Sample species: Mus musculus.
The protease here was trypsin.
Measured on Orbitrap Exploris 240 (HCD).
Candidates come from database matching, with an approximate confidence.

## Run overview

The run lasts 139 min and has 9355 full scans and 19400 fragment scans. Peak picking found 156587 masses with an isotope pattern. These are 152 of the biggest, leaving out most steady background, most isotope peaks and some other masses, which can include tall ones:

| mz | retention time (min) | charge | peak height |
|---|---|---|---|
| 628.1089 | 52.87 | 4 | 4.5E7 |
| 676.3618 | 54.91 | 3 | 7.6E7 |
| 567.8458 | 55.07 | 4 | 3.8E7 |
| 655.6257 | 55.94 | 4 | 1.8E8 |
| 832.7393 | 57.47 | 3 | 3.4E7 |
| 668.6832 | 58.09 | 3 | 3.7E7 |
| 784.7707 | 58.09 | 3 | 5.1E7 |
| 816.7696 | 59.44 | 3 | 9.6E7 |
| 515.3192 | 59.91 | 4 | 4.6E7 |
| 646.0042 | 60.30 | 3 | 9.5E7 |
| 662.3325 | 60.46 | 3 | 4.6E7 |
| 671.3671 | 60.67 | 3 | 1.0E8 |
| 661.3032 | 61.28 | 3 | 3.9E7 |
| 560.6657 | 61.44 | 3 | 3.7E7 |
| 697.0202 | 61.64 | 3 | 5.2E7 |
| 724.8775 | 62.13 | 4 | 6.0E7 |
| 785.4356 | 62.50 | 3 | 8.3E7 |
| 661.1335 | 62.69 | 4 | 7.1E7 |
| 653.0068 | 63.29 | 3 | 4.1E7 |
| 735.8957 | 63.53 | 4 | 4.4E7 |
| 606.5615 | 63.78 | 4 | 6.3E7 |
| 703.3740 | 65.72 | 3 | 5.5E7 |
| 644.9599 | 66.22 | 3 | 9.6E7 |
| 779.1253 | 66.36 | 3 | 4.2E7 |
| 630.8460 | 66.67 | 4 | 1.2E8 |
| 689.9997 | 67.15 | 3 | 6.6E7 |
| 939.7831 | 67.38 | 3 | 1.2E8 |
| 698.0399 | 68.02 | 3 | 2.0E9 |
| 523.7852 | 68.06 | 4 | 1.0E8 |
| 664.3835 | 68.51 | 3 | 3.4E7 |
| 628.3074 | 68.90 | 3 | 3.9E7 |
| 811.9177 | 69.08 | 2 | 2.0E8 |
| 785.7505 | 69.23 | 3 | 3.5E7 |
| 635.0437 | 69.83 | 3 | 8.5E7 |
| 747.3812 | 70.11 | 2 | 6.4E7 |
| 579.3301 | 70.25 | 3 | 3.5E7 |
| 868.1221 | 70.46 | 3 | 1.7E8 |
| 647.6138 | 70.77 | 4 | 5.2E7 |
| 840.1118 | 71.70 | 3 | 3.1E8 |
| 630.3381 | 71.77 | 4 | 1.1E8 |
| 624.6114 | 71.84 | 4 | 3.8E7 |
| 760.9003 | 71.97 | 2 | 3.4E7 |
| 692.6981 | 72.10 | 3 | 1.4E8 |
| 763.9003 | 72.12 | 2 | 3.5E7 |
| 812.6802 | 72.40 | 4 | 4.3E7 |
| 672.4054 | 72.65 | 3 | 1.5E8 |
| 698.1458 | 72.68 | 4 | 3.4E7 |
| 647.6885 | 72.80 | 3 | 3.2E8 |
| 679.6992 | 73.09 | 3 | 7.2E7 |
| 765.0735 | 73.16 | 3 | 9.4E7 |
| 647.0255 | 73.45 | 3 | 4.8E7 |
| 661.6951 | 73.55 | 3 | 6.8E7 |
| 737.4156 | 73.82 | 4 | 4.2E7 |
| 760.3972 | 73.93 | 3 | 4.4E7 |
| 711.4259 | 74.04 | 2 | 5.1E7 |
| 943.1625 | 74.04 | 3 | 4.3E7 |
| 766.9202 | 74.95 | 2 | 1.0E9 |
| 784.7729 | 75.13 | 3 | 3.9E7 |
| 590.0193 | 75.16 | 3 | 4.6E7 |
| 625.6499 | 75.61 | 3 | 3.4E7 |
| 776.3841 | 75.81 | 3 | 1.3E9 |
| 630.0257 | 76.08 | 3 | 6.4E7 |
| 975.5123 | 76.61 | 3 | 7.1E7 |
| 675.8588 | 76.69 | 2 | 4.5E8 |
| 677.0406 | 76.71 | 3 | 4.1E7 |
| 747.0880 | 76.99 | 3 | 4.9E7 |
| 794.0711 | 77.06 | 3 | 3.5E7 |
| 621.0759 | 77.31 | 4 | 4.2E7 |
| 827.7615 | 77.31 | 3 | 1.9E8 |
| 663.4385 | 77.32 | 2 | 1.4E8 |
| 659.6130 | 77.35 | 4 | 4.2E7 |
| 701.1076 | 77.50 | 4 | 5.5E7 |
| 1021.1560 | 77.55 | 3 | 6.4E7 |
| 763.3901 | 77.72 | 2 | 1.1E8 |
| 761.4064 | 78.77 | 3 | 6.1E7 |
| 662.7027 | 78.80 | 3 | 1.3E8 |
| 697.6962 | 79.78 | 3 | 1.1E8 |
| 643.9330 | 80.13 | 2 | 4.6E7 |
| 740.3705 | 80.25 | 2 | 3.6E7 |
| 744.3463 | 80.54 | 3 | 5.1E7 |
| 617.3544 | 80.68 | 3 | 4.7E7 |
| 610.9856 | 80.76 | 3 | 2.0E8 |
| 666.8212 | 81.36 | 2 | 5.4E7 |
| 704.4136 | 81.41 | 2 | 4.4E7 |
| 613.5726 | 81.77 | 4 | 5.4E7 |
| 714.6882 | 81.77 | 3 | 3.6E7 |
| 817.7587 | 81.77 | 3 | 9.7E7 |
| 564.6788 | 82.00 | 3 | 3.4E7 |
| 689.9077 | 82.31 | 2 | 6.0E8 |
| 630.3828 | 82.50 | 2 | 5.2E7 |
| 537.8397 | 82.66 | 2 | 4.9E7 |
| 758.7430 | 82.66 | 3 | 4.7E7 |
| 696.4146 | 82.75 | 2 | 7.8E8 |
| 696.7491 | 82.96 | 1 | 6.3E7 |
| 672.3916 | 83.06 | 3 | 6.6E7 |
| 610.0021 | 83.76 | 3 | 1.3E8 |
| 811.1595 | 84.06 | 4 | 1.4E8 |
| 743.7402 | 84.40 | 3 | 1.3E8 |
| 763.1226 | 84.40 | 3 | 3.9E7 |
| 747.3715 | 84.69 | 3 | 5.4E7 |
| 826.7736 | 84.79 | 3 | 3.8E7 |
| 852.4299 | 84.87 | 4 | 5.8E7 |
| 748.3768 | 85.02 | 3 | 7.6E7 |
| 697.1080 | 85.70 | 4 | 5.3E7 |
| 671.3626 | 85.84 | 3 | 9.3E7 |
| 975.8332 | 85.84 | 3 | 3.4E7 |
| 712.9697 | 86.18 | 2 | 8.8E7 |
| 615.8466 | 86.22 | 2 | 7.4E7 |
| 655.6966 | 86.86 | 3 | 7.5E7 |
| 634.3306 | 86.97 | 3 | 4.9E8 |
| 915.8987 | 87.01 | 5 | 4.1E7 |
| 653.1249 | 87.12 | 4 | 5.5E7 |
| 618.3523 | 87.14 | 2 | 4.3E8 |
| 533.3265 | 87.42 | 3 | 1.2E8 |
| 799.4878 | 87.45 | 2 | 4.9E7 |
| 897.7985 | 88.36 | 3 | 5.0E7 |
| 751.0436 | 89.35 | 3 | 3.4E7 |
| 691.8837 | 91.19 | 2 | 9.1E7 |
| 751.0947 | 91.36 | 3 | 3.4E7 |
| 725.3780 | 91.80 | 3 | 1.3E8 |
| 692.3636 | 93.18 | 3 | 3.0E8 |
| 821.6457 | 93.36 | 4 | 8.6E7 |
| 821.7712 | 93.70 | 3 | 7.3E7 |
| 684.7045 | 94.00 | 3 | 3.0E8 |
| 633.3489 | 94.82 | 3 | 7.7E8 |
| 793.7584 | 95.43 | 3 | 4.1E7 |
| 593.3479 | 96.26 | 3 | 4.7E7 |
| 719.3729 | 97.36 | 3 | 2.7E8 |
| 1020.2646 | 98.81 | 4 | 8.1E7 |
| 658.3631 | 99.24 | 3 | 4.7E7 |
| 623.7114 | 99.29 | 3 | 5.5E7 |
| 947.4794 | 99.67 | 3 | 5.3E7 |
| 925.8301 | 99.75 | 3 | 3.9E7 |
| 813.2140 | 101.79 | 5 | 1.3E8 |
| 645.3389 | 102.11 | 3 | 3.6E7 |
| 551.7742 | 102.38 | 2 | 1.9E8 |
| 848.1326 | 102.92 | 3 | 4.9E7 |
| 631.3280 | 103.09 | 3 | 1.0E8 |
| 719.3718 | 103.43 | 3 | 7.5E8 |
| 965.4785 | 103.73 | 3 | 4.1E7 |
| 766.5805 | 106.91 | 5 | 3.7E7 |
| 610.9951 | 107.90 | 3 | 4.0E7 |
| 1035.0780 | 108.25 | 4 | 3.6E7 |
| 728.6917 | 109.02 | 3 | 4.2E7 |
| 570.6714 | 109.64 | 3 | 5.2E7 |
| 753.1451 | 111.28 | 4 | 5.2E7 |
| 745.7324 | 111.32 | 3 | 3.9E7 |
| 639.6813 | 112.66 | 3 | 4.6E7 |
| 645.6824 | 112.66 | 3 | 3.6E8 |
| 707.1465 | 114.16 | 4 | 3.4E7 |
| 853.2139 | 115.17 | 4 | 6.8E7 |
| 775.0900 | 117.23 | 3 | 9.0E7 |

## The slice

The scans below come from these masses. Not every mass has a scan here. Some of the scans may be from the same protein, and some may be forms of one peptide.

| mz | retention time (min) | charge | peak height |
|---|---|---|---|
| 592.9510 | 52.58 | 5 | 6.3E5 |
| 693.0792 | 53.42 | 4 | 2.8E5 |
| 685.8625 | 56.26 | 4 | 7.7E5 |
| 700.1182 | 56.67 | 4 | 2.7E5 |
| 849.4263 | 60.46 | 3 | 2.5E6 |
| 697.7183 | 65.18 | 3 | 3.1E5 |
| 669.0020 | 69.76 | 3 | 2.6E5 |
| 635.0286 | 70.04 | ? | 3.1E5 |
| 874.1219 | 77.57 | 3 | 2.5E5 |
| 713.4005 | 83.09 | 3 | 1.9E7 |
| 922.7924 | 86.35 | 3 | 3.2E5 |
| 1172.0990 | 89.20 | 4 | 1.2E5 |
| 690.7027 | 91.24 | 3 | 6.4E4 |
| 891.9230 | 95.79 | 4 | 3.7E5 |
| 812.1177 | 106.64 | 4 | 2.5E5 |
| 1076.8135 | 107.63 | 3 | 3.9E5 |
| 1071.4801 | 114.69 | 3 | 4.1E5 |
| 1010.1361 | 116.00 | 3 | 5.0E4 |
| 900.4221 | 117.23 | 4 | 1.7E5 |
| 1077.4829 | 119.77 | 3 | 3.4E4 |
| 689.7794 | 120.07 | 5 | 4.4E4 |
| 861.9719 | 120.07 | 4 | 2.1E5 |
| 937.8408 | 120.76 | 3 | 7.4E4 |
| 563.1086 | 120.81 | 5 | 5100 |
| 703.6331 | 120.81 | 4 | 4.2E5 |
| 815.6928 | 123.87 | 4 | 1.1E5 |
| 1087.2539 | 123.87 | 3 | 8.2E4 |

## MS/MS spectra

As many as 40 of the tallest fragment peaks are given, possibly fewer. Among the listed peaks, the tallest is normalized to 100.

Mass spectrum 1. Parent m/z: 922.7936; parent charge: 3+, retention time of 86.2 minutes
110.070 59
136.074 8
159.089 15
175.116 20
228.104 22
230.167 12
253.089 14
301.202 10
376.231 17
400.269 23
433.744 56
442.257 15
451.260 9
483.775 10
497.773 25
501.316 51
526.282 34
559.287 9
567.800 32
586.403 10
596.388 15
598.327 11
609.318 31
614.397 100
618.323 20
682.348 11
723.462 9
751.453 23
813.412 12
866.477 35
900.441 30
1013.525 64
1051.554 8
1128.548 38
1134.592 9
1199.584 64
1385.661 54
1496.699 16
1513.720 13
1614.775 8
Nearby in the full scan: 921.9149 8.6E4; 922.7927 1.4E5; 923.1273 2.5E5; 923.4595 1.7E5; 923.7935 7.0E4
Rank 1: [TMT6plex]-AVTLHDQGTTQWADLSSQFYLR
Reliability: confident
Protein: Ubiquitin-like modifier-activating enzyme 1 (Uba1, Q02053)
Annotation: 614.397 [b4+], 1199.584 [y10+], 1013.525 [y8+], 110.070 [Imm-H], 433.744 [b6++], 1385.661 [y11+], 501.316 [b3+], 1128.548 [y9+], 866.477 [b6+], 526.282 [b8++], 567.800 [b9-H2O++], 900.441 [y7+], 497.773 [b7++], 400.269 [b2+], 751.453 [b5+], 175.116 [y1+], 618.323 [b10-H2O++], 376.231 [b5++], 1496.699 [y12-NH3+], 159.089 [Imm-W], 596.388 [b4-H2O+], 253.089 [internal-HD], 1513.720 [y12+], 230.167 [whole tag], 813.412 [y6+], 598.327 [y4+], 682.348 [b11-H2O++], 586.403 [a4+], 301.202 [b1+], 1134.592 [b9-H2O+], 451.260 [y3+], 723.462 [a5+], 1051.554 [b8+], 1614.775 [y13+], 136.074 [Imm-Y]

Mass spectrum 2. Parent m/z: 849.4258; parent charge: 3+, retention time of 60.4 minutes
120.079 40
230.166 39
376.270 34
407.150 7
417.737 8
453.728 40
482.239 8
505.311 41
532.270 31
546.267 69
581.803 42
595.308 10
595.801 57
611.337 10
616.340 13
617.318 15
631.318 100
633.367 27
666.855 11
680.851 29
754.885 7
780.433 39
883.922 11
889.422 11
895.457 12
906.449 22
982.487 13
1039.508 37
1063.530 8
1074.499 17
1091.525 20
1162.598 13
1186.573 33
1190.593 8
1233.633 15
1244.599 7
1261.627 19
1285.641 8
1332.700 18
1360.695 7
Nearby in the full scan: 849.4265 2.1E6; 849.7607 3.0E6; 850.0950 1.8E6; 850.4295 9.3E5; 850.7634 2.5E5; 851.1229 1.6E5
Rank 1: [TMT6plex]-QNRYDGQVAVFGSDFQEK[TMT6plex]
Reliability: confident
Protein: Ubiquitin-like modifier-activating enzyme 1 (Uba1, Q02053)
Annotation: 631.318 [b9++], 546.267 [b7++], 595.801 [b8++], 505.311 [y2+], 120.079 [Imm-F], 453.728 [b5++], 230.166 [whole tag], 780.433 [y4+], 1039.508 [y7+], 376.270 [y1+], 1186.573 [y8+], 680.851 [b10++], 633.367 [y3+], 906.449 [b5+], 1091.525 [b7+], 1261.627 [b9+], 1332.700 [a10+], 1074.499 [b7-NH3+], 1233.633 [a9+], 616.340 [y3-NH3+], 982.487 [y6+], 1162.598 [a8+], 895.457 [y5+], 883.922 [b14++], 889.422 [b5-NH3+], 611.337 [b3-NH3+], 1190.593 [b8+], 1063.530 [a7+], 482.239 [b6++], 1285.641 [y9+], 1360.695 [b10+], 407.150 [internal-FGSD], 1244.599 [b9-NH3+]

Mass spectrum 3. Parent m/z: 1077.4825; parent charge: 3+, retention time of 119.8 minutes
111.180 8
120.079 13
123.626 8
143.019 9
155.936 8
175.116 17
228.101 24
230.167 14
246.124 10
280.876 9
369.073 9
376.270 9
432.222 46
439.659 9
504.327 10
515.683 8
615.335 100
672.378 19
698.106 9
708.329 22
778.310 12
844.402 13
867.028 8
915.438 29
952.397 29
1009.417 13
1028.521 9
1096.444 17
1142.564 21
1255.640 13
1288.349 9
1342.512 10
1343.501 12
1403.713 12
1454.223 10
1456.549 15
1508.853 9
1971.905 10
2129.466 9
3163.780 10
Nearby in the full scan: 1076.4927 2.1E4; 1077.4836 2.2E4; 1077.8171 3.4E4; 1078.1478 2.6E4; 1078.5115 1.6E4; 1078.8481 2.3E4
Rank 1: [TMT6plex]-SDFEEN[Deamidated]GSMDNVC[Carbamidomethyl]LFLNLANDPTIER
Reliability: confident
Protein: V-type proton ATPase subunit B, brain isoform (Atp6v1b2, P62814)
Annotation: 615.335 [y5+], 432.222 [b2+], 915.438 [y8+], 952.397 [b6+], 708.329 [b4+], 1142.564 [y10+], 1096.444 [b8+], 175.116 [y1+], 1456.549 [b11+], 230.167 [whole tag], 1255.640 [y11+], 120.079 [Imm-F], 1009.417 [b7+], 844.402 [y7+], 1342.512 [b10+], 1028.521 [y9+]

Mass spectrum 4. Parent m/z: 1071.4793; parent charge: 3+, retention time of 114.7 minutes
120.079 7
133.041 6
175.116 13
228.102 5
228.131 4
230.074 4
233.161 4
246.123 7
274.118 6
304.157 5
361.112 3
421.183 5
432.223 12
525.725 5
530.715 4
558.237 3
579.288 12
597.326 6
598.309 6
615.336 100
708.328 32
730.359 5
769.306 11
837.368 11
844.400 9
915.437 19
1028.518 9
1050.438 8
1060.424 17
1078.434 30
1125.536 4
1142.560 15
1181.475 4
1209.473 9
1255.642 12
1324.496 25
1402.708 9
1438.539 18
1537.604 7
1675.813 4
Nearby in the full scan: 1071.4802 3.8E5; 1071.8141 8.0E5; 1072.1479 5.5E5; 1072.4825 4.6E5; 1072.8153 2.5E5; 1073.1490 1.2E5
Against scan 3, the neutral mass is about 18.01 Da lighter. The peaks in common include that scan's b4+, y1+, y5+, y7+, y8+, y9+, y10+ and y11+. Moved by the same mass: scan 3's b8+ to 1078.434, b10+ to 1324.496, b11+ to 1438.539.
Rank 1: [TMT6plex]-SDFEEN[Ammonia-loss]GSMDNVC[Carbamidomethyl]LFLNLANDPTIER
Reliability: leaning
Protein: V-type proton ATPase subunit B, brain isoform (Atp6v1b2, P62814), if the peptide is right
Annotation: 615.336 [y5+], 708.328 [b4+], 1078.434 [b8+], 1324.496 [b10+], 915.437 [y8+], 1438.539 [b11+], 1060.424 [b8-H2O+], 1142.560 [y10+], 175.116 [y1+], 579.288 [b3+], 432.223 [b2+], 1255.642 [y11+], 837.368 [b5+], 844.400 [y7+], 1402.708 [y12+], 1209.473 [b9+], 1028.518 [y9+], 1050.438 [a8+], 246.123 [internal-C[Carbamidomethyl]L-CO], 120.079 [Imm-F], 1537.604 [b12+], 274.118 [internal-C[Carbamidomethyl]L], 598.309 [y5-NH3+], 597.326 [y5-H2O+], 133.041 [Imm-C(cam)], 304.157 [y2+], 421.183 [internal-C[Carbamidomethyl]LF], 730.359 [y6+], 1125.536 [y10-NH3+], 228.131 [internal-LN], 1675.813 [y14+], 1181.475 [a9+], 230.074 [internal-DN], 361.112 [internal-MDN]

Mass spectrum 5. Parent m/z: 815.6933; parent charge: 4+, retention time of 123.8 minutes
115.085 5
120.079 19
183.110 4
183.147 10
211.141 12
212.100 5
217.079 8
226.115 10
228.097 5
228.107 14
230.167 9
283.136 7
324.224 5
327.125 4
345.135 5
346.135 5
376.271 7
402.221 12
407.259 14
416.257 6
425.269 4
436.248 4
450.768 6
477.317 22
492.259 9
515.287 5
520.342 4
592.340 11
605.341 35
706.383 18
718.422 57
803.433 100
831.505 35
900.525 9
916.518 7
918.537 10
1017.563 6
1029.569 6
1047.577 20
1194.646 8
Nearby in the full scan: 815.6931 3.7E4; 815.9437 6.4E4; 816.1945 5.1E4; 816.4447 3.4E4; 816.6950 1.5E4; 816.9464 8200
Rank 1: [TMT6plex]-DFILISEFSEQVGPQPLLTIPNDTK[TMT6plex]
Reliability: confident
Protein: Guanine nucleotide exchange protein SMCR8 (Smcr8, Q3UMB5)
Annotation: 803.433 [y5+], 718.422 [b4+], 831.505 [b5+], 605.341 [b3+], 477.317 [y2+], 1047.577 [b7+], 120.079 [Imm-F], 706.383 [y4+], 402.221 [y5++], 211.141 [internal-PL], 592.340 [y3+], 226.115 [internal-PQ], 918.537 [b6+], 183.147 [internal-PL-CO], 492.259 [b2+], 900.525 [b6-H2O+], 230.167 [whole tag], 1194.646 [b8+], 217.079 [internal-SE], 283.136 [internal-GPQ], 376.271 [y1+], 916.518 [y6+], 1017.563 [y7+], 1029.569 [b7-H2O+], 212.100 [internal-PN], 324.224 [internal-PLL], 345.135 [internal-SEQ], 425.269 [internal-PLLT], 327.125 [internal-PND], 436.248 [internal-PQPL]

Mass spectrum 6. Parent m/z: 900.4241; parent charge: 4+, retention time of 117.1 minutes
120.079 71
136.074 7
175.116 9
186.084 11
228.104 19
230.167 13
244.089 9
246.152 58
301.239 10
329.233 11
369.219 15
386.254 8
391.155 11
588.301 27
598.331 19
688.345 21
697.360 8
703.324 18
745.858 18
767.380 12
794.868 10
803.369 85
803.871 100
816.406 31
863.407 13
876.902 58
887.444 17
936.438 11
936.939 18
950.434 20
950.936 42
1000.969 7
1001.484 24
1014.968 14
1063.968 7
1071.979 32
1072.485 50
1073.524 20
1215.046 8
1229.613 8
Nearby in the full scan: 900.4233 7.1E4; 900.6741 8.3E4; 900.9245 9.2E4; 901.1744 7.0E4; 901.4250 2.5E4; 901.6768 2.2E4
Rank 1: [TMT6plex]-VGPDTERIYDDDFFQN[Deamidated]LDGVANALDNIDAR
Reliability: tentative
Alternatives: [TMT6plex]-VGPDTERIYDDDFFQ[Deamidated]NLDGVANALDNIDAR (doubtful); [TMT6plex]-VGPDTERIYDDDFFQNLDGVANALDNIDAR at M+1 (doubtful)
Protein: Ubiquitin-like modifier-activating enzyme 1 (Uba1, Q02053)
Annotation for the leading candidate: 803.871 [b12++ isotope], 803.369 [b12++], 120.079 [Imm-F], 876.902 [b13++], 246.152 [y2+], 1072.485 [b16++ isotope], 950.936 [b14++ isotope], 1071.979 [b16++], 816.406 [y7+], 588.301 [y5+], 1001.484 [y9+], 688.345 [b10++], 950.434 [b14++], 598.331 [b4+], 703.324 [y6+], 745.858 [b11++], 887.444 [y8+], 230.167 [whole tag], 391.155 [internal-FQN[Deamidated]], 329.233 [b1+], 186.084 [internal-AN], 301.239 [a1+], 175.116 [y1+], 244.089 [internal-QN[Deamidated]], 386.254 [b2+], 136.074 [Imm-Y]

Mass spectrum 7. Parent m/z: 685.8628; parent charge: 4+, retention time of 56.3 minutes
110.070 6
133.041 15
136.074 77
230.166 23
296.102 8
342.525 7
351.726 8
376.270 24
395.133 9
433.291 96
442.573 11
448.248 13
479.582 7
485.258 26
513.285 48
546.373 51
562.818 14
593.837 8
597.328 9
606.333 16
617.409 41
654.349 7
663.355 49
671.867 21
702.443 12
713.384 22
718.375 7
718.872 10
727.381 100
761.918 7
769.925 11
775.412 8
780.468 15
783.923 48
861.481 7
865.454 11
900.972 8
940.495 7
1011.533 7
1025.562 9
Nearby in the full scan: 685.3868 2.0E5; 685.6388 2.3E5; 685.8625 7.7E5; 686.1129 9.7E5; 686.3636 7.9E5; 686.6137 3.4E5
Rank 1: [TMT6plex]-K[TMT6plex]DHADVSNQLYAC[Carbamidomethyl]YAIGK[TMT6plex]
Reliability: confident
Protein: V-type proton ATPase subunit B, brain isoform (Atp6v1b2, P62814)
Annotation: 727.381 [b9++], 433.291 [y2+], 136.074 [Imm-Y], 546.373 [y3+], 663.355 [b8++], 783.923 [b10++], 513.285 [b5++], 617.409 [y4+], 485.258 [b9+++], 376.270 [y1+], 230.166 [whole tag], 606.333 [b7++], 133.041 [Imm-C(cam)], 780.468 [y5+], 562.818 [b6++], 702.443 [b2+], 865.454 [b11++], 442.573 [b8+++], 718.872 [b9-NH3++], 395.133 [internal-YAC[Carbamidomethyl]], 597.328 [b7-H2O++], 1025.562 [b5+], 351.726 [b2++], 775.412 [b10-NH3++], 900.972 [b12++], 342.525 [b5+++], 940.495 [y6+], 718.375 [b9-H2O++], 654.349 [b8-H2O++], 1011.533 [y7+], 110.070 [Imm-H]

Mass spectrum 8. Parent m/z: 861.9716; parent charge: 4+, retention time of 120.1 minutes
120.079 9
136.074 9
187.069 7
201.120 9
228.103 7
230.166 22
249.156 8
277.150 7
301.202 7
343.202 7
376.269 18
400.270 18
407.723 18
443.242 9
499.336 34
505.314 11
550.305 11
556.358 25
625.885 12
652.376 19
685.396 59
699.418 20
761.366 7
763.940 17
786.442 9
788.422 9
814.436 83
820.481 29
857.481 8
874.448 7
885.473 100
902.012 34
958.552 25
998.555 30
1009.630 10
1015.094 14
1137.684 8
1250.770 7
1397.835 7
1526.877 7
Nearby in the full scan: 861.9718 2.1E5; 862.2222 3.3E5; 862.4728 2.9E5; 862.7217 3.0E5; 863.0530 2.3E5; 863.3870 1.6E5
Rank 1: [TMT6plex]-AVVGEEALTSDDLLYLEFLQK[TMT6plex]FEK[TMT6plex]
Reliability: confident
Protein: V-type proton ATPase subunit B, brain isoform (Atp6v1b2, P62814)
Annotation: 885.473 [b7+], 814.436 [b6+], 685.396 [b5+], 499.336 [b3+], 902.012 [y10++], 998.555 [b8+], 820.481 [y9++], 958.552 [y11++], 556.358 [b4+], 230.166 [whole tag], 699.418 [y7++], 652.376 [y3+], 400.270 [b2+], 376.269 [y1+], 763.940 [y8++], 1015.094 [y12++], 625.885 [y6++], 505.314 [y2+], 1009.630 [y4+], 786.442 [a6+], 120.079 [Imm-F], 136.074 [Imm-Y], 1137.684 [y5+], 249.156 [internal-LY-CO], 857.481 [a7+], 1397.835 [y7+], 1526.877 [y8+], 187.069 [internal-GE], 301.202 [b1+], 277.150 [internal-LY], 1250.770 [y6+]

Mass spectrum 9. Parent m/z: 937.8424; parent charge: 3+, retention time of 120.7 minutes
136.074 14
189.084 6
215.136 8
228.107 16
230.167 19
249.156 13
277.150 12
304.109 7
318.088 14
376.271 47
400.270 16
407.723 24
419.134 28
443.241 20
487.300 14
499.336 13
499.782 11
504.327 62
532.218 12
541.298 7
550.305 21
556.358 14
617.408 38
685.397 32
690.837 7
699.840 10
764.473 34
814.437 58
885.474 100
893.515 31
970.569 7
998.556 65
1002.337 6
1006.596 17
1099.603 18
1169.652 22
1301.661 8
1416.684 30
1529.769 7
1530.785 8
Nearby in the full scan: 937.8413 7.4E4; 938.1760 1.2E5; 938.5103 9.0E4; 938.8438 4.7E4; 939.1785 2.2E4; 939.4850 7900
Relative to scan 8, the neutral mass is about 633.35 Da lighter. Recurring here: that scan's b2+, b3+, b4+, b5+, b6+, b7+, b8+ and y1+. Shifted by that mass: that scan's y5+ to 504.327 (y2+ here), y6+ to 617.408 (y3+ here), y7+ to 764.473 (y4+ here), y8+ to 893.515 (y5+ here).
Rank 1: [TMT6plex]-AVVGEEALTSDDLLYLEFLQK[TMT6plex]
Reliability: confident
Protein: V-type proton ATPase subunit B, brain isoform (Atp6v1b2, P62814)
Annotation: 885.474 [b7+], 998.556 [b8+], 504.327 [y2+], 814.437 [b6+], 376.271 [y1+], 617.408 [y3+], 764.473 [y4+], 685.397 [b5+], 893.515 [y5+], 1416.684 [b12+], 419.134 [internal-TSDD], 1169.652 [y7+], 230.167 [whole tag], 1099.603 [b9+], 1006.596 [y6+], 400.270 [b2+], 556.358 [b4+], 136.074 [Imm-Y], 487.300 [y2-NH3+], 318.088 [internal-SDD], 499.336 [b3+], 249.156 [internal-LY-CO], 277.150 [internal-LY], 215.136 [internal-LT], 1530.785 [b13+ isotope], 1301.661 [b11+], 1529.769 [b13+], 304.109 [internal-TSD], 189.084 [internal-TS]

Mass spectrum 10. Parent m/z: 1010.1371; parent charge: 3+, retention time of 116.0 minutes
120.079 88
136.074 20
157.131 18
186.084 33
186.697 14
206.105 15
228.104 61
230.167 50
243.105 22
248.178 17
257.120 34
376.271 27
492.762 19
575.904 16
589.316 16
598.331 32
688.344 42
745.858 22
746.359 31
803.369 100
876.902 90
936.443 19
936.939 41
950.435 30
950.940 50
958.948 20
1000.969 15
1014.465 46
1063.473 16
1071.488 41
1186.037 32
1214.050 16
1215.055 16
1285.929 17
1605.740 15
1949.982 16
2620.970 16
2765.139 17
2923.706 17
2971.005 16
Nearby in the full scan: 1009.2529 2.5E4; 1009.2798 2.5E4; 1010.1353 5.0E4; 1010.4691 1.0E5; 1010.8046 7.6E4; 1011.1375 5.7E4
Rank 1: [TMT6plex]-VGPDTERIYDDDFFQNLDGVANALD
Reliability: fairly confident
Protein: Ubiquitin-like modifier-activating enzyme 1 (Uba1, Q02053)
Annotation: 803.369 [b12++], 876.902 [b13++], 120.079 [Imm-F], 950.940 [b14++ isotope], 230.167 [whole tag], 1014.465 [b15++], 688.344 [b10++], 1071.488 [b16++], 257.120 [internal-ANA], 186.084 [internal-AN], 598.331 [b4+], 746.359 [b11++ isotope], 950.435 [b14++], 745.858 [b11++], 243.105 [internal-QN], 136.074 [Imm-Y], 492.762 [b7++], 1214.050 [b19++], 1605.740 [b12+]

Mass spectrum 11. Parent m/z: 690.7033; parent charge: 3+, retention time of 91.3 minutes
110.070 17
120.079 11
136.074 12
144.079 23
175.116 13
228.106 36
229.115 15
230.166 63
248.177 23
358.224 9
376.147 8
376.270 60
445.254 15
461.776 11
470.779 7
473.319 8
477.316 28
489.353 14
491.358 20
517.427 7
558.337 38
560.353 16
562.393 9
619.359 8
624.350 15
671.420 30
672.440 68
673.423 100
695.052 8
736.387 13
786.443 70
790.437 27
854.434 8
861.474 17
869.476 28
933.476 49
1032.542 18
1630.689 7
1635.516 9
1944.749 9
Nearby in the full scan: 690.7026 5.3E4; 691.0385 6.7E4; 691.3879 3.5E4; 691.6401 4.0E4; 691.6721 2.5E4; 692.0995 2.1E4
Rank 1: [TMT6plex]-QSIIDM[Oxidation]VLATEM[Oxidation]TK[TMT6plex]
Reliability: confident
Protein: High affinity cAMP-specific and IBMX-insensitive 3',5'-cyclic phosphodiesterase 8A (Pde8a, O88502)
Annotation: 786.443 [b5+], 230.166 [whole tag], 376.270 [y1+], 933.476 [b6+], 558.337 [b3+], 671.420 [b4+], 477.316 [y2+], 869.476 [b6-CH4SO+], 790.437 [y5-CH4SO+], 1032.542 [b7+], 861.474 [y6-CH4SO+], 560.353 [y3-CH4SO+], 445.254 [b2+], 624.350 [y3+], 358.224 [b1+], 854.434 [y5+], 376.147 [internal-IDM[Oxidation]]

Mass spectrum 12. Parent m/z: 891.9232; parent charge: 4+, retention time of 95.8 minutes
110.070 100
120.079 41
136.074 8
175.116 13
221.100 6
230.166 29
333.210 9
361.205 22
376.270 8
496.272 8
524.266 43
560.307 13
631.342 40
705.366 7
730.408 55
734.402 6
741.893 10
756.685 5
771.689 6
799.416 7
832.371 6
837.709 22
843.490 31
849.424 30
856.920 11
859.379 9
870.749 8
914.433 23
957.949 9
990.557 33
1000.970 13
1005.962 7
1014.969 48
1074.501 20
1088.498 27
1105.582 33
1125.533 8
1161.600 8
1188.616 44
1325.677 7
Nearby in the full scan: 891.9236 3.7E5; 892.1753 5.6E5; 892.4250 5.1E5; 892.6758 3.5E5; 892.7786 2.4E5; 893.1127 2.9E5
Rank 1: [TMT6plex]-MYPIDFEK[TMT6plex]DDDSNFHM[Oxidation]DFIVAASNLR
Reliability: confident
Protein: Ubiquitin-like modifier-activating enzyme 1 (Uba1, Q02053) (or a close relative)
Annotation: 110.070 [Imm-H], 730.408 [y7+], 1014.969 [b13++], 1188.616 [y11-CH4SO+], 524.266 [b2+], 120.079 [Imm-F], 631.342 [y6+], 990.557 [y9+], 1105.582 [y10+], 843.490 [y8+], 849.424 [b5+], 230.166 [whole tag], 1088.498 [b14++], 914.433 [b11++], 361.205 [b1+], 175.116 [y1+], 560.307 [y5+], 856.920 [b10++], 741.893 [b8++], 957.949 [b12++], 333.210 [a1+], 136.074 [Imm-Y], 496.272 [a2+], 1125.533 [b7+], 1325.677 [y12-CH4SO+], 1005.962 [b13-H2O++], 734.402 [b4+], 771.689 [b15+++]

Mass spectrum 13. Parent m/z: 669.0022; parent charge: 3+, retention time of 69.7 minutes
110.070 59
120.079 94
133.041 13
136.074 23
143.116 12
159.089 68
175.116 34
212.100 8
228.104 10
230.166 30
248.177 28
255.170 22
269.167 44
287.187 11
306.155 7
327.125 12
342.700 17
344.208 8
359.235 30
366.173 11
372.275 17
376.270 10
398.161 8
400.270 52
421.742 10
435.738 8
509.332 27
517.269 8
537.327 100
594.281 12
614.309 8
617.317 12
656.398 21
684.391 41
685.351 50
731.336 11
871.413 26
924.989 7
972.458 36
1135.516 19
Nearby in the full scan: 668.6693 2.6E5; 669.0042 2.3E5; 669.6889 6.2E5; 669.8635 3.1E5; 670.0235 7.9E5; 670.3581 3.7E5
Rank 1: [TMT6plex]-GLHFWYTGEPNDALR
Reliability: confident
Protein: Tetratricopeptide repeat protein 21B (Ttc21b, Q0HA38)
Annotation: 537.327 [b3+], 120.079 [Imm-F], 159.089 [Imm-W], 110.070 [Imm-H], 400.270 [b2+], 685.351 [y6+], 269.167 [b3++], 684.391 [b4+], 972.458 [y9+], 175.116 [y1+], 230.166 [whole tag], 359.235 [y3+], 509.332 [a3+], 871.413 [y8+], 136.074 [Imm-Y], 656.398 [a4+], 1135.516 [y10+], 372.275 [a2+], 342.700 [b4++], 327.125 [internal-PND], 287.187 [b1+], 398.161 [internal-GEPN], 435.738 [b5++], 517.269 [b6++], 212.100 [internal-PN]

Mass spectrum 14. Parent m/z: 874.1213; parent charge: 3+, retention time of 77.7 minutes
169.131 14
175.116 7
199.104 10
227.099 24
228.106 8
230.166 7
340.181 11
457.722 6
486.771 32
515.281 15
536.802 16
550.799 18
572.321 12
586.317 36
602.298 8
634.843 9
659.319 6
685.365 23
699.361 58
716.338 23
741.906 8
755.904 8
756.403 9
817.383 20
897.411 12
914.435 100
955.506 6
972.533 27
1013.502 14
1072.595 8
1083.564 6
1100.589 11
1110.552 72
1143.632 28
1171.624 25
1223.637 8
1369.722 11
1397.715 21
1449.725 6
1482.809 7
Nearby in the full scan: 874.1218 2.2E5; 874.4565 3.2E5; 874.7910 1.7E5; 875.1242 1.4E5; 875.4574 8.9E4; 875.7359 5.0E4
Rank 1: [TMT6plex]-AMRGIVN[Deamidated]GAAPELPVPTGGPMAGAR
Reliability: fairly confident
Protein: V-type proton ATPase subunit B, brain isoform (Atp6v1b2, P62814)
Annotation: 914.435 [y10+], 1110.552 [y12+], 699.361 [b12++], 586.317 [b10++], 486.771 [b7++], 1143.632 [a10+], 972.533 [b7+], 1171.624 [b10+], 227.099 [internal-PE], 716.338 [y8+], 1397.715 [b12+], 817.383 [y9+], 550.799 [b9++], 515.281 [b8++], 1013.502 [y11+], 897.411 [y10-NH3+], 1100.589 [b9+], 340.181 [internal-PEL], 1369.722 [a12+], 199.104 [internal-PT], 634.843 [b11++], 756.403 [b13++ isotope], 755.904 [b13++], 1072.595 [a9+], 1223.637 [y13+], 602.298 [y6+], 175.116 [y1+], 230.166 [whole tag], 1083.564 [b9-NH3+], 457.722 [y10++], 1449.725 [y15+], 659.319 [y7+], 955.506 [b7-NH3+]

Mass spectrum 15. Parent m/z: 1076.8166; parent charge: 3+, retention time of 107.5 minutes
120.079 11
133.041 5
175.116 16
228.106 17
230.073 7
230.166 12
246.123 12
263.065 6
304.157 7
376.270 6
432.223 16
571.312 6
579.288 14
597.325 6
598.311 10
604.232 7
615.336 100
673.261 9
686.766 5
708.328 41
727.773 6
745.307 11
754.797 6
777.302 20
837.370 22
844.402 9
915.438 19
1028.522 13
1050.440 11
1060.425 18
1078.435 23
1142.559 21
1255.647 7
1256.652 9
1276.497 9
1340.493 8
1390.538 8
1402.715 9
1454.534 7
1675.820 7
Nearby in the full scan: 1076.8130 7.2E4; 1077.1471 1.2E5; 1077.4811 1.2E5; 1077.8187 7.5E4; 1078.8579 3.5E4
Relative to scan 3, the neutral mass is about 2.00 Da lighter. Shared peaks include that scan's b4+, y1+, y5+, y7+, y8+, y9+, y10+ and y11+. Moved by the same mass: that scan's b10+ to 1340.493, b11+ to 1454.534.
Rank 1: [TMT6plex]-SDFEEN[Ammonia-loss]GSM[Oxidation]DNVC[Carbamidomethyl]LFLNLANDPTIER
Reliability: leaning
Protein: V-type proton ATPase subunit B, brain isoform (Atp6v1b2, P62814), if the peptide is right
Annotation: 615.336 [y5+], 708.328 [b4+], 1078.435 [b8+], 837.370 [b5+], 1142.559 [y10+], 915.438 [y8+], 1060.425 [b8-H2O+], 432.223 [b2+], 175.116 [y1+], 579.288 [b3+], 1028.522 [y9+], 230.166 [whole tag], 120.079 [Imm-F], 1050.440 [a8+], 598.311 [y5-NH3+], 844.402 [y7+], 1276.497 [b10-CH4SO+], 1256.652 [y11+ isotope], 1402.715 [y12+], 1390.538 [b11-CH4SO+], 1340.493 [b10+], 1255.647 [y11+], 1454.534 [b11+], 230.073 [internal-DN], 1675.820 [y14+], 304.157 [y2+], 263.065 [internal-M[Oxidation]D], 597.325 [y5-H2O+], 133.041 [Imm-C(cam)]

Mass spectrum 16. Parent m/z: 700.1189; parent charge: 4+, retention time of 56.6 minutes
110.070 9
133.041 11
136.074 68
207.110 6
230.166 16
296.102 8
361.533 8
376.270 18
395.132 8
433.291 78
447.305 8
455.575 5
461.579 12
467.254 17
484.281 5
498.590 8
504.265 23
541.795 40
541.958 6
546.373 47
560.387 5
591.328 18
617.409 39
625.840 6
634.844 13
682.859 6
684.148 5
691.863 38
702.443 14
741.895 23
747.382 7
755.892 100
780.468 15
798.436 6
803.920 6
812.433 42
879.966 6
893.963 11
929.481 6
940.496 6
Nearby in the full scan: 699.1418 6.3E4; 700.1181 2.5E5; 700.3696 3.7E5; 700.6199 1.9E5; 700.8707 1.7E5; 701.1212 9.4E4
Against scan 7, this peptide measures about 57.02 Da heavier. Shared peaks include scan 7's b2+, y1+, y2+, y3+, y4+, y5+ and y6+. Moved by the same mass, divided by the ion's charge: that scan's b5++ to 541.795, b5+++ to 361.533, b6++ to 591.328, b7++ to 634.844, b8++ to 691.863.
Rank 1: [TMT6plex]-K[TMT6plex]DH[Carbamidomethyl]ADVSNQLYAC[Carbamidomethyl]YAIGK[TMT6plex]
Reliability: leaning
Protein: V-type proton ATPase subunit B, brain isoform (Atp6v1b2, P62814), if the peptide is right
Annotation: 755.892 [b9++], 433.291 [y2+], 136.074 [Imm-Y], 546.373 [y3+], 812.433 [b10++], 541.795 [b5++], 617.409 [y4+], 691.863 [b8++], 504.265 [b9+++], 376.270 [y1+], 591.328 [b6++], 230.166 [whole tag], 780.468 [y5+], 702.443 [b2+], 634.844 [b7++], 461.579 [b8+++], 893.963 [b11++], 133.041 [Imm-C(cam)], 110.070 [Imm-H], 361.533 [b5+++], 395.132 [internal-YAC[Carbamidomethyl]], 747.382 [b9-NH3++], 682.859 [b8-H2O++], 803.920 [b10-NH3++], 929.481 [b12++], 625.840 [b7-H2O++], 940.496 [y6+], 541.958 [b10+++], 484.281 [b4++]

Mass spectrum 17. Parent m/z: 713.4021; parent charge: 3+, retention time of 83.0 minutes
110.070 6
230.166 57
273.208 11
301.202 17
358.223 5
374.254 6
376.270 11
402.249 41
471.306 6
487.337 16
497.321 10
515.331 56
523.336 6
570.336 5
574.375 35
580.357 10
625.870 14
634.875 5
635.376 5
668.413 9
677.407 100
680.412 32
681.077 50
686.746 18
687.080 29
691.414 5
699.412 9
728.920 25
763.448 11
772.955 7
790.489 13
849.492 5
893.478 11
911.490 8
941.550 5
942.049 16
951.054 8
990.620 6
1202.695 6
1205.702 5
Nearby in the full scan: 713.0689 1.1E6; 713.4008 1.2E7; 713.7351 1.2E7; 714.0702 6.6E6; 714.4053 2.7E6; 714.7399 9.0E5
Rank 1: no peptide assigned

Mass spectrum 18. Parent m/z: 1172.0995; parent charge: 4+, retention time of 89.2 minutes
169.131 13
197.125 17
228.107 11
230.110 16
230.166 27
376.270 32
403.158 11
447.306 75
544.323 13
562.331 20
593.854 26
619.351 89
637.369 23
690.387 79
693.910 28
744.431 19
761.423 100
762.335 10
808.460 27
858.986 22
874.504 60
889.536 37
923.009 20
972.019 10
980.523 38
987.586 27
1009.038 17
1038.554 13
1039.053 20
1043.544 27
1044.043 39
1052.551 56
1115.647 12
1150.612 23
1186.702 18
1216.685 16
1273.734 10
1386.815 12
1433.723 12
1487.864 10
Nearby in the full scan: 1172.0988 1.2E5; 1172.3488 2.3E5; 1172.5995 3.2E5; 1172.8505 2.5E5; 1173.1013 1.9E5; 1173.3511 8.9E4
Rank 1: [TMT6plex]-SSQK[TMT6plex]PTVSITQTQDGSPVYC[Carbamidomethyl]LEFNSQQTQLLAAGDAK[TMT6plex]
Reliability: confident
Protein: Cytoplasmic dynein 2 intermediate chain 2 (Dync2i2, Q5U4F6)
Annotation: 761.423 [y6+], 619.351 [y4+], 690.387 [y5+], 447.306 [y2+], 874.504 [y7+], 1052.551 [b16++], 1044.043 [b16-NH3++], 980.523 [b14++], 889.536 [b4+], 376.270 [y1+], 693.910 [b9++], 987.586 [y8+], 808.460 [b11++], 1043.544 [b16-H2O++], 230.166 [whole tag], 593.854 [b7++], 1150.612 [b18++], 637.369 [b8++], 858.986 [b12++], 923.009 [b13++], 562.331 [y3+], 744.431 [b10++], 1186.702 [b7+], 1009.038 [b15++], 197.125 [internal-PV], 230.110 [internal-TQ], 1216.685 [y10+], 544.323 [b6++], 169.131 [internal-PV-CO], 1115.647 [y9+], 1386.815 [b9+], 403.158 [internal-C[Carbamidomethyl]LE], 972.019 [b14-NH3++], 1273.734 [b8+], 1487.864 [b10+], 762.335 [internal-PVYC[Carbamidomethyl]LE]

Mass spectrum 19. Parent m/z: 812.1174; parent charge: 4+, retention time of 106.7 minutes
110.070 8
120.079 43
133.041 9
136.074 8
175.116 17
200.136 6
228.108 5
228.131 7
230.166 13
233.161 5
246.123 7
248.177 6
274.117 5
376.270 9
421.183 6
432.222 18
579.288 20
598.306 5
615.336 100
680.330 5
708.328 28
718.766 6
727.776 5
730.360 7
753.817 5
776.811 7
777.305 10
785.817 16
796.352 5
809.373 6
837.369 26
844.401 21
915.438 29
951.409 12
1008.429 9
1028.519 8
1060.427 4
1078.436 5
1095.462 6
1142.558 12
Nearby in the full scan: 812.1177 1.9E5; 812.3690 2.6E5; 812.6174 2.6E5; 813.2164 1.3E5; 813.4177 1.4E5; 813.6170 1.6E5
Against scan 3, this peptide measures about 15.01 Da heavier. The peaks in common include that scan's b2+, b4+, y1+, y5+, y7+, y8+, y9+ and y10+.
Rank 1: [TMT6plex]-SDFEENGSM[Oxidation]DNVC[Carbamidomethyl]LFLNLANDPTIER
Reliability: confident
Protein: V-type proton ATPase subunit B, brain isoform (Atp6v1b2, P62814)
Annotation: 615.336 [y5+], 120.079 [Imm-F], 915.438 [y8+], 708.328 [b4+], 837.369 [b5+], 844.401 [y7+], 579.288 [b3+], 432.222 [b2+], 175.116 [y1+], 230.166 [whole tag], 951.409 [b6+], 1142.558 [y10+], 1008.429 [b7+], 133.041 [Imm-C(cam)], 1028.519 [y9+], 730.360 [y6+], 246.123 [internal-C[Carbamidomethyl]L-CO], 228.131 [internal-LN], 1095.462 [b8+], 200.136 [internal-LN-CO], 809.373 [a5+], 421.183 [internal-C[Carbamidomethyl]LF], 1078.436 [b8-NH3+], 598.306 [y5-NH3+], 680.330 [a4+], 274.117 [internal-C[Carbamidomethyl]L]

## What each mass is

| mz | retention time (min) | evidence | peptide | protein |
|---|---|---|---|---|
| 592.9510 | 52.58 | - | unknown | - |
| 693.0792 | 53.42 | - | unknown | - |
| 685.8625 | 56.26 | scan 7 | [TMT6plex]-K[TMT6plex]DHADVSNQLYAC[Carbamidomethyl]YAIGK[TMT6plex] | Atp6v1b2 |
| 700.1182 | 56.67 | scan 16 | [TMT6plex]-K[TMT6plex]DH[Carbamidomethyl]ADVSNQLYAC[Carbamidomethyl]YAIGK[TMT6plex] (uncertain) | Atp6v1b2, if the peptide is right |
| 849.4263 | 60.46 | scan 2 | [TMT6plex]-QNRYDGQVAVFGSDFQEK[TMT6plex] | Uba1 |
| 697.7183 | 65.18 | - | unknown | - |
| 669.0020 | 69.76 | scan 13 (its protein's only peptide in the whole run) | [TMT6plex]-GLHFWYTGEPNDALR | Ttc21b (rests on one peptide) |
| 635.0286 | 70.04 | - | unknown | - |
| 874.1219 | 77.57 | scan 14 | [TMT6plex]-AMRGIVN[Deamidated]GAAPELPVPTGGPMAGAR | Atp6v1b2 |
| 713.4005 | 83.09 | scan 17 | unknown | - |
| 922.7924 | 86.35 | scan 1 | [TMT6plex]-AVTLHDQGTTQWADLSSQFYLR | Uba1 |
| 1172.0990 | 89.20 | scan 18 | [TMT6plex]-SSQK[TMT6plex]PTVSITQTQDGSPVYC[Carbamidomethyl]LEFNSQQTQLLAAGDAK[TMT6plex] | Dync2i2 |
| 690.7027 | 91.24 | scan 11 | [TMT6plex]-QSIIDM[Oxidation]VLATEM[Oxidation]TK[TMT6plex] | Pde8a |
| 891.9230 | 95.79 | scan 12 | [TMT6plex]-MYPIDFEK[TMT6plex]DDDSNFHM[Oxidation]DFIVAASNLR | Uba1 (or a close relative) |
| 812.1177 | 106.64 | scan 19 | [TMT6plex]-SDFEENGSM[Oxidation]DNVC[Carbamidomethyl]LFLNLANDPTIER | Atp6v1b2 |
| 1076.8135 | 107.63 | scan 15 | [TMT6plex]-SDFEEN[Ammonia-loss]GSM[Oxidation]DNVC[Carbamidomethyl]LFLNLANDPTIER (uncertain) | Atp6v1b2, if the peptide is right |
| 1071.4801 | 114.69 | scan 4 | [TMT6plex]-SDFEEN[Ammonia-loss]GSMDNVC[Carbamidomethyl]LFLNLANDPTIER (uncertain) | Atp6v1b2, if the peptide is right |
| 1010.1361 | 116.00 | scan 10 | [TMT6plex]-VGPDTERIYDDDFFQNLDGVANALD | Uba1 |
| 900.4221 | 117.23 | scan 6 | [TMT6plex]-VGPDTERIYDDDFFQN[Deamidated]LDGVANALDNIDAR (modification uncertain) | Uba1 |
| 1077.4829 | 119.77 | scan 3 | [TMT6plex]-SDFEEN[Deamidated]GSMDNVC[Carbamidomethyl]LFLNLANDPTIER | Atp6v1b2 |
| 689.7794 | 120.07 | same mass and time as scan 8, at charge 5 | [TMT6plex]-AVVGEEALTSDDLLYLEFLQK[TMT6plex]FEK[TMT6plex] | Atp6v1b2 |
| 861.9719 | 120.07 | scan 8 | [TMT6plex]-AVVGEEALTSDDLLYLEFLQK[TMT6plex]FEK[TMT6plex] | Atp6v1b2 |
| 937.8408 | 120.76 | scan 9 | [TMT6plex]-AVVGEEALTSDDLLYLEFLQK[TMT6plex] | Atp6v1b2 |
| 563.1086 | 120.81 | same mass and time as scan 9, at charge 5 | [TMT6plex]-AVVGEEALTSDDLLYLEFLQK[TMT6plex] | Atp6v1b2 |
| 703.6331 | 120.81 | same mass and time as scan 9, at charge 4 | [TMT6plex]-AVVGEEALTSDDLLYLEFLQK[TMT6plex] | Atp6v1b2 |
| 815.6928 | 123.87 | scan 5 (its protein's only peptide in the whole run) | [TMT6plex]-DFILISEFSEQVGPQPLLTIPNDTK[TMT6plex] | Smcr8 (rests on one peptide) |
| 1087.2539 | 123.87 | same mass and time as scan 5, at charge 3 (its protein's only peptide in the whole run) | [TMT6plex]-DFILISEFSEQVGPQPLLTIPNDTK[TMT6plex] | Smcr8 (rests on one peptide) |

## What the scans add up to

- Scans 1, 2, 6, 10 and 12: 5 peptides of Ubiquitin-like modifier-activating enzyme 1 (Uba1, Q02053). These scans cover residues 98-119, 448-465, 552-581 and 844-869 of its 1058 residues. 1 of the peptides could also come from a close relative.
- Scans 3, 7, 8, 9, 14 and 19: 5 peptides of V-type proton ATPase subunit B, brain isoform (Atp6v1b2, P62814). These scans cover residues 5-29, 246-271, 413-430 and 437-460 of its 511 residues. Scans 4, 15 and 16 may belong here too.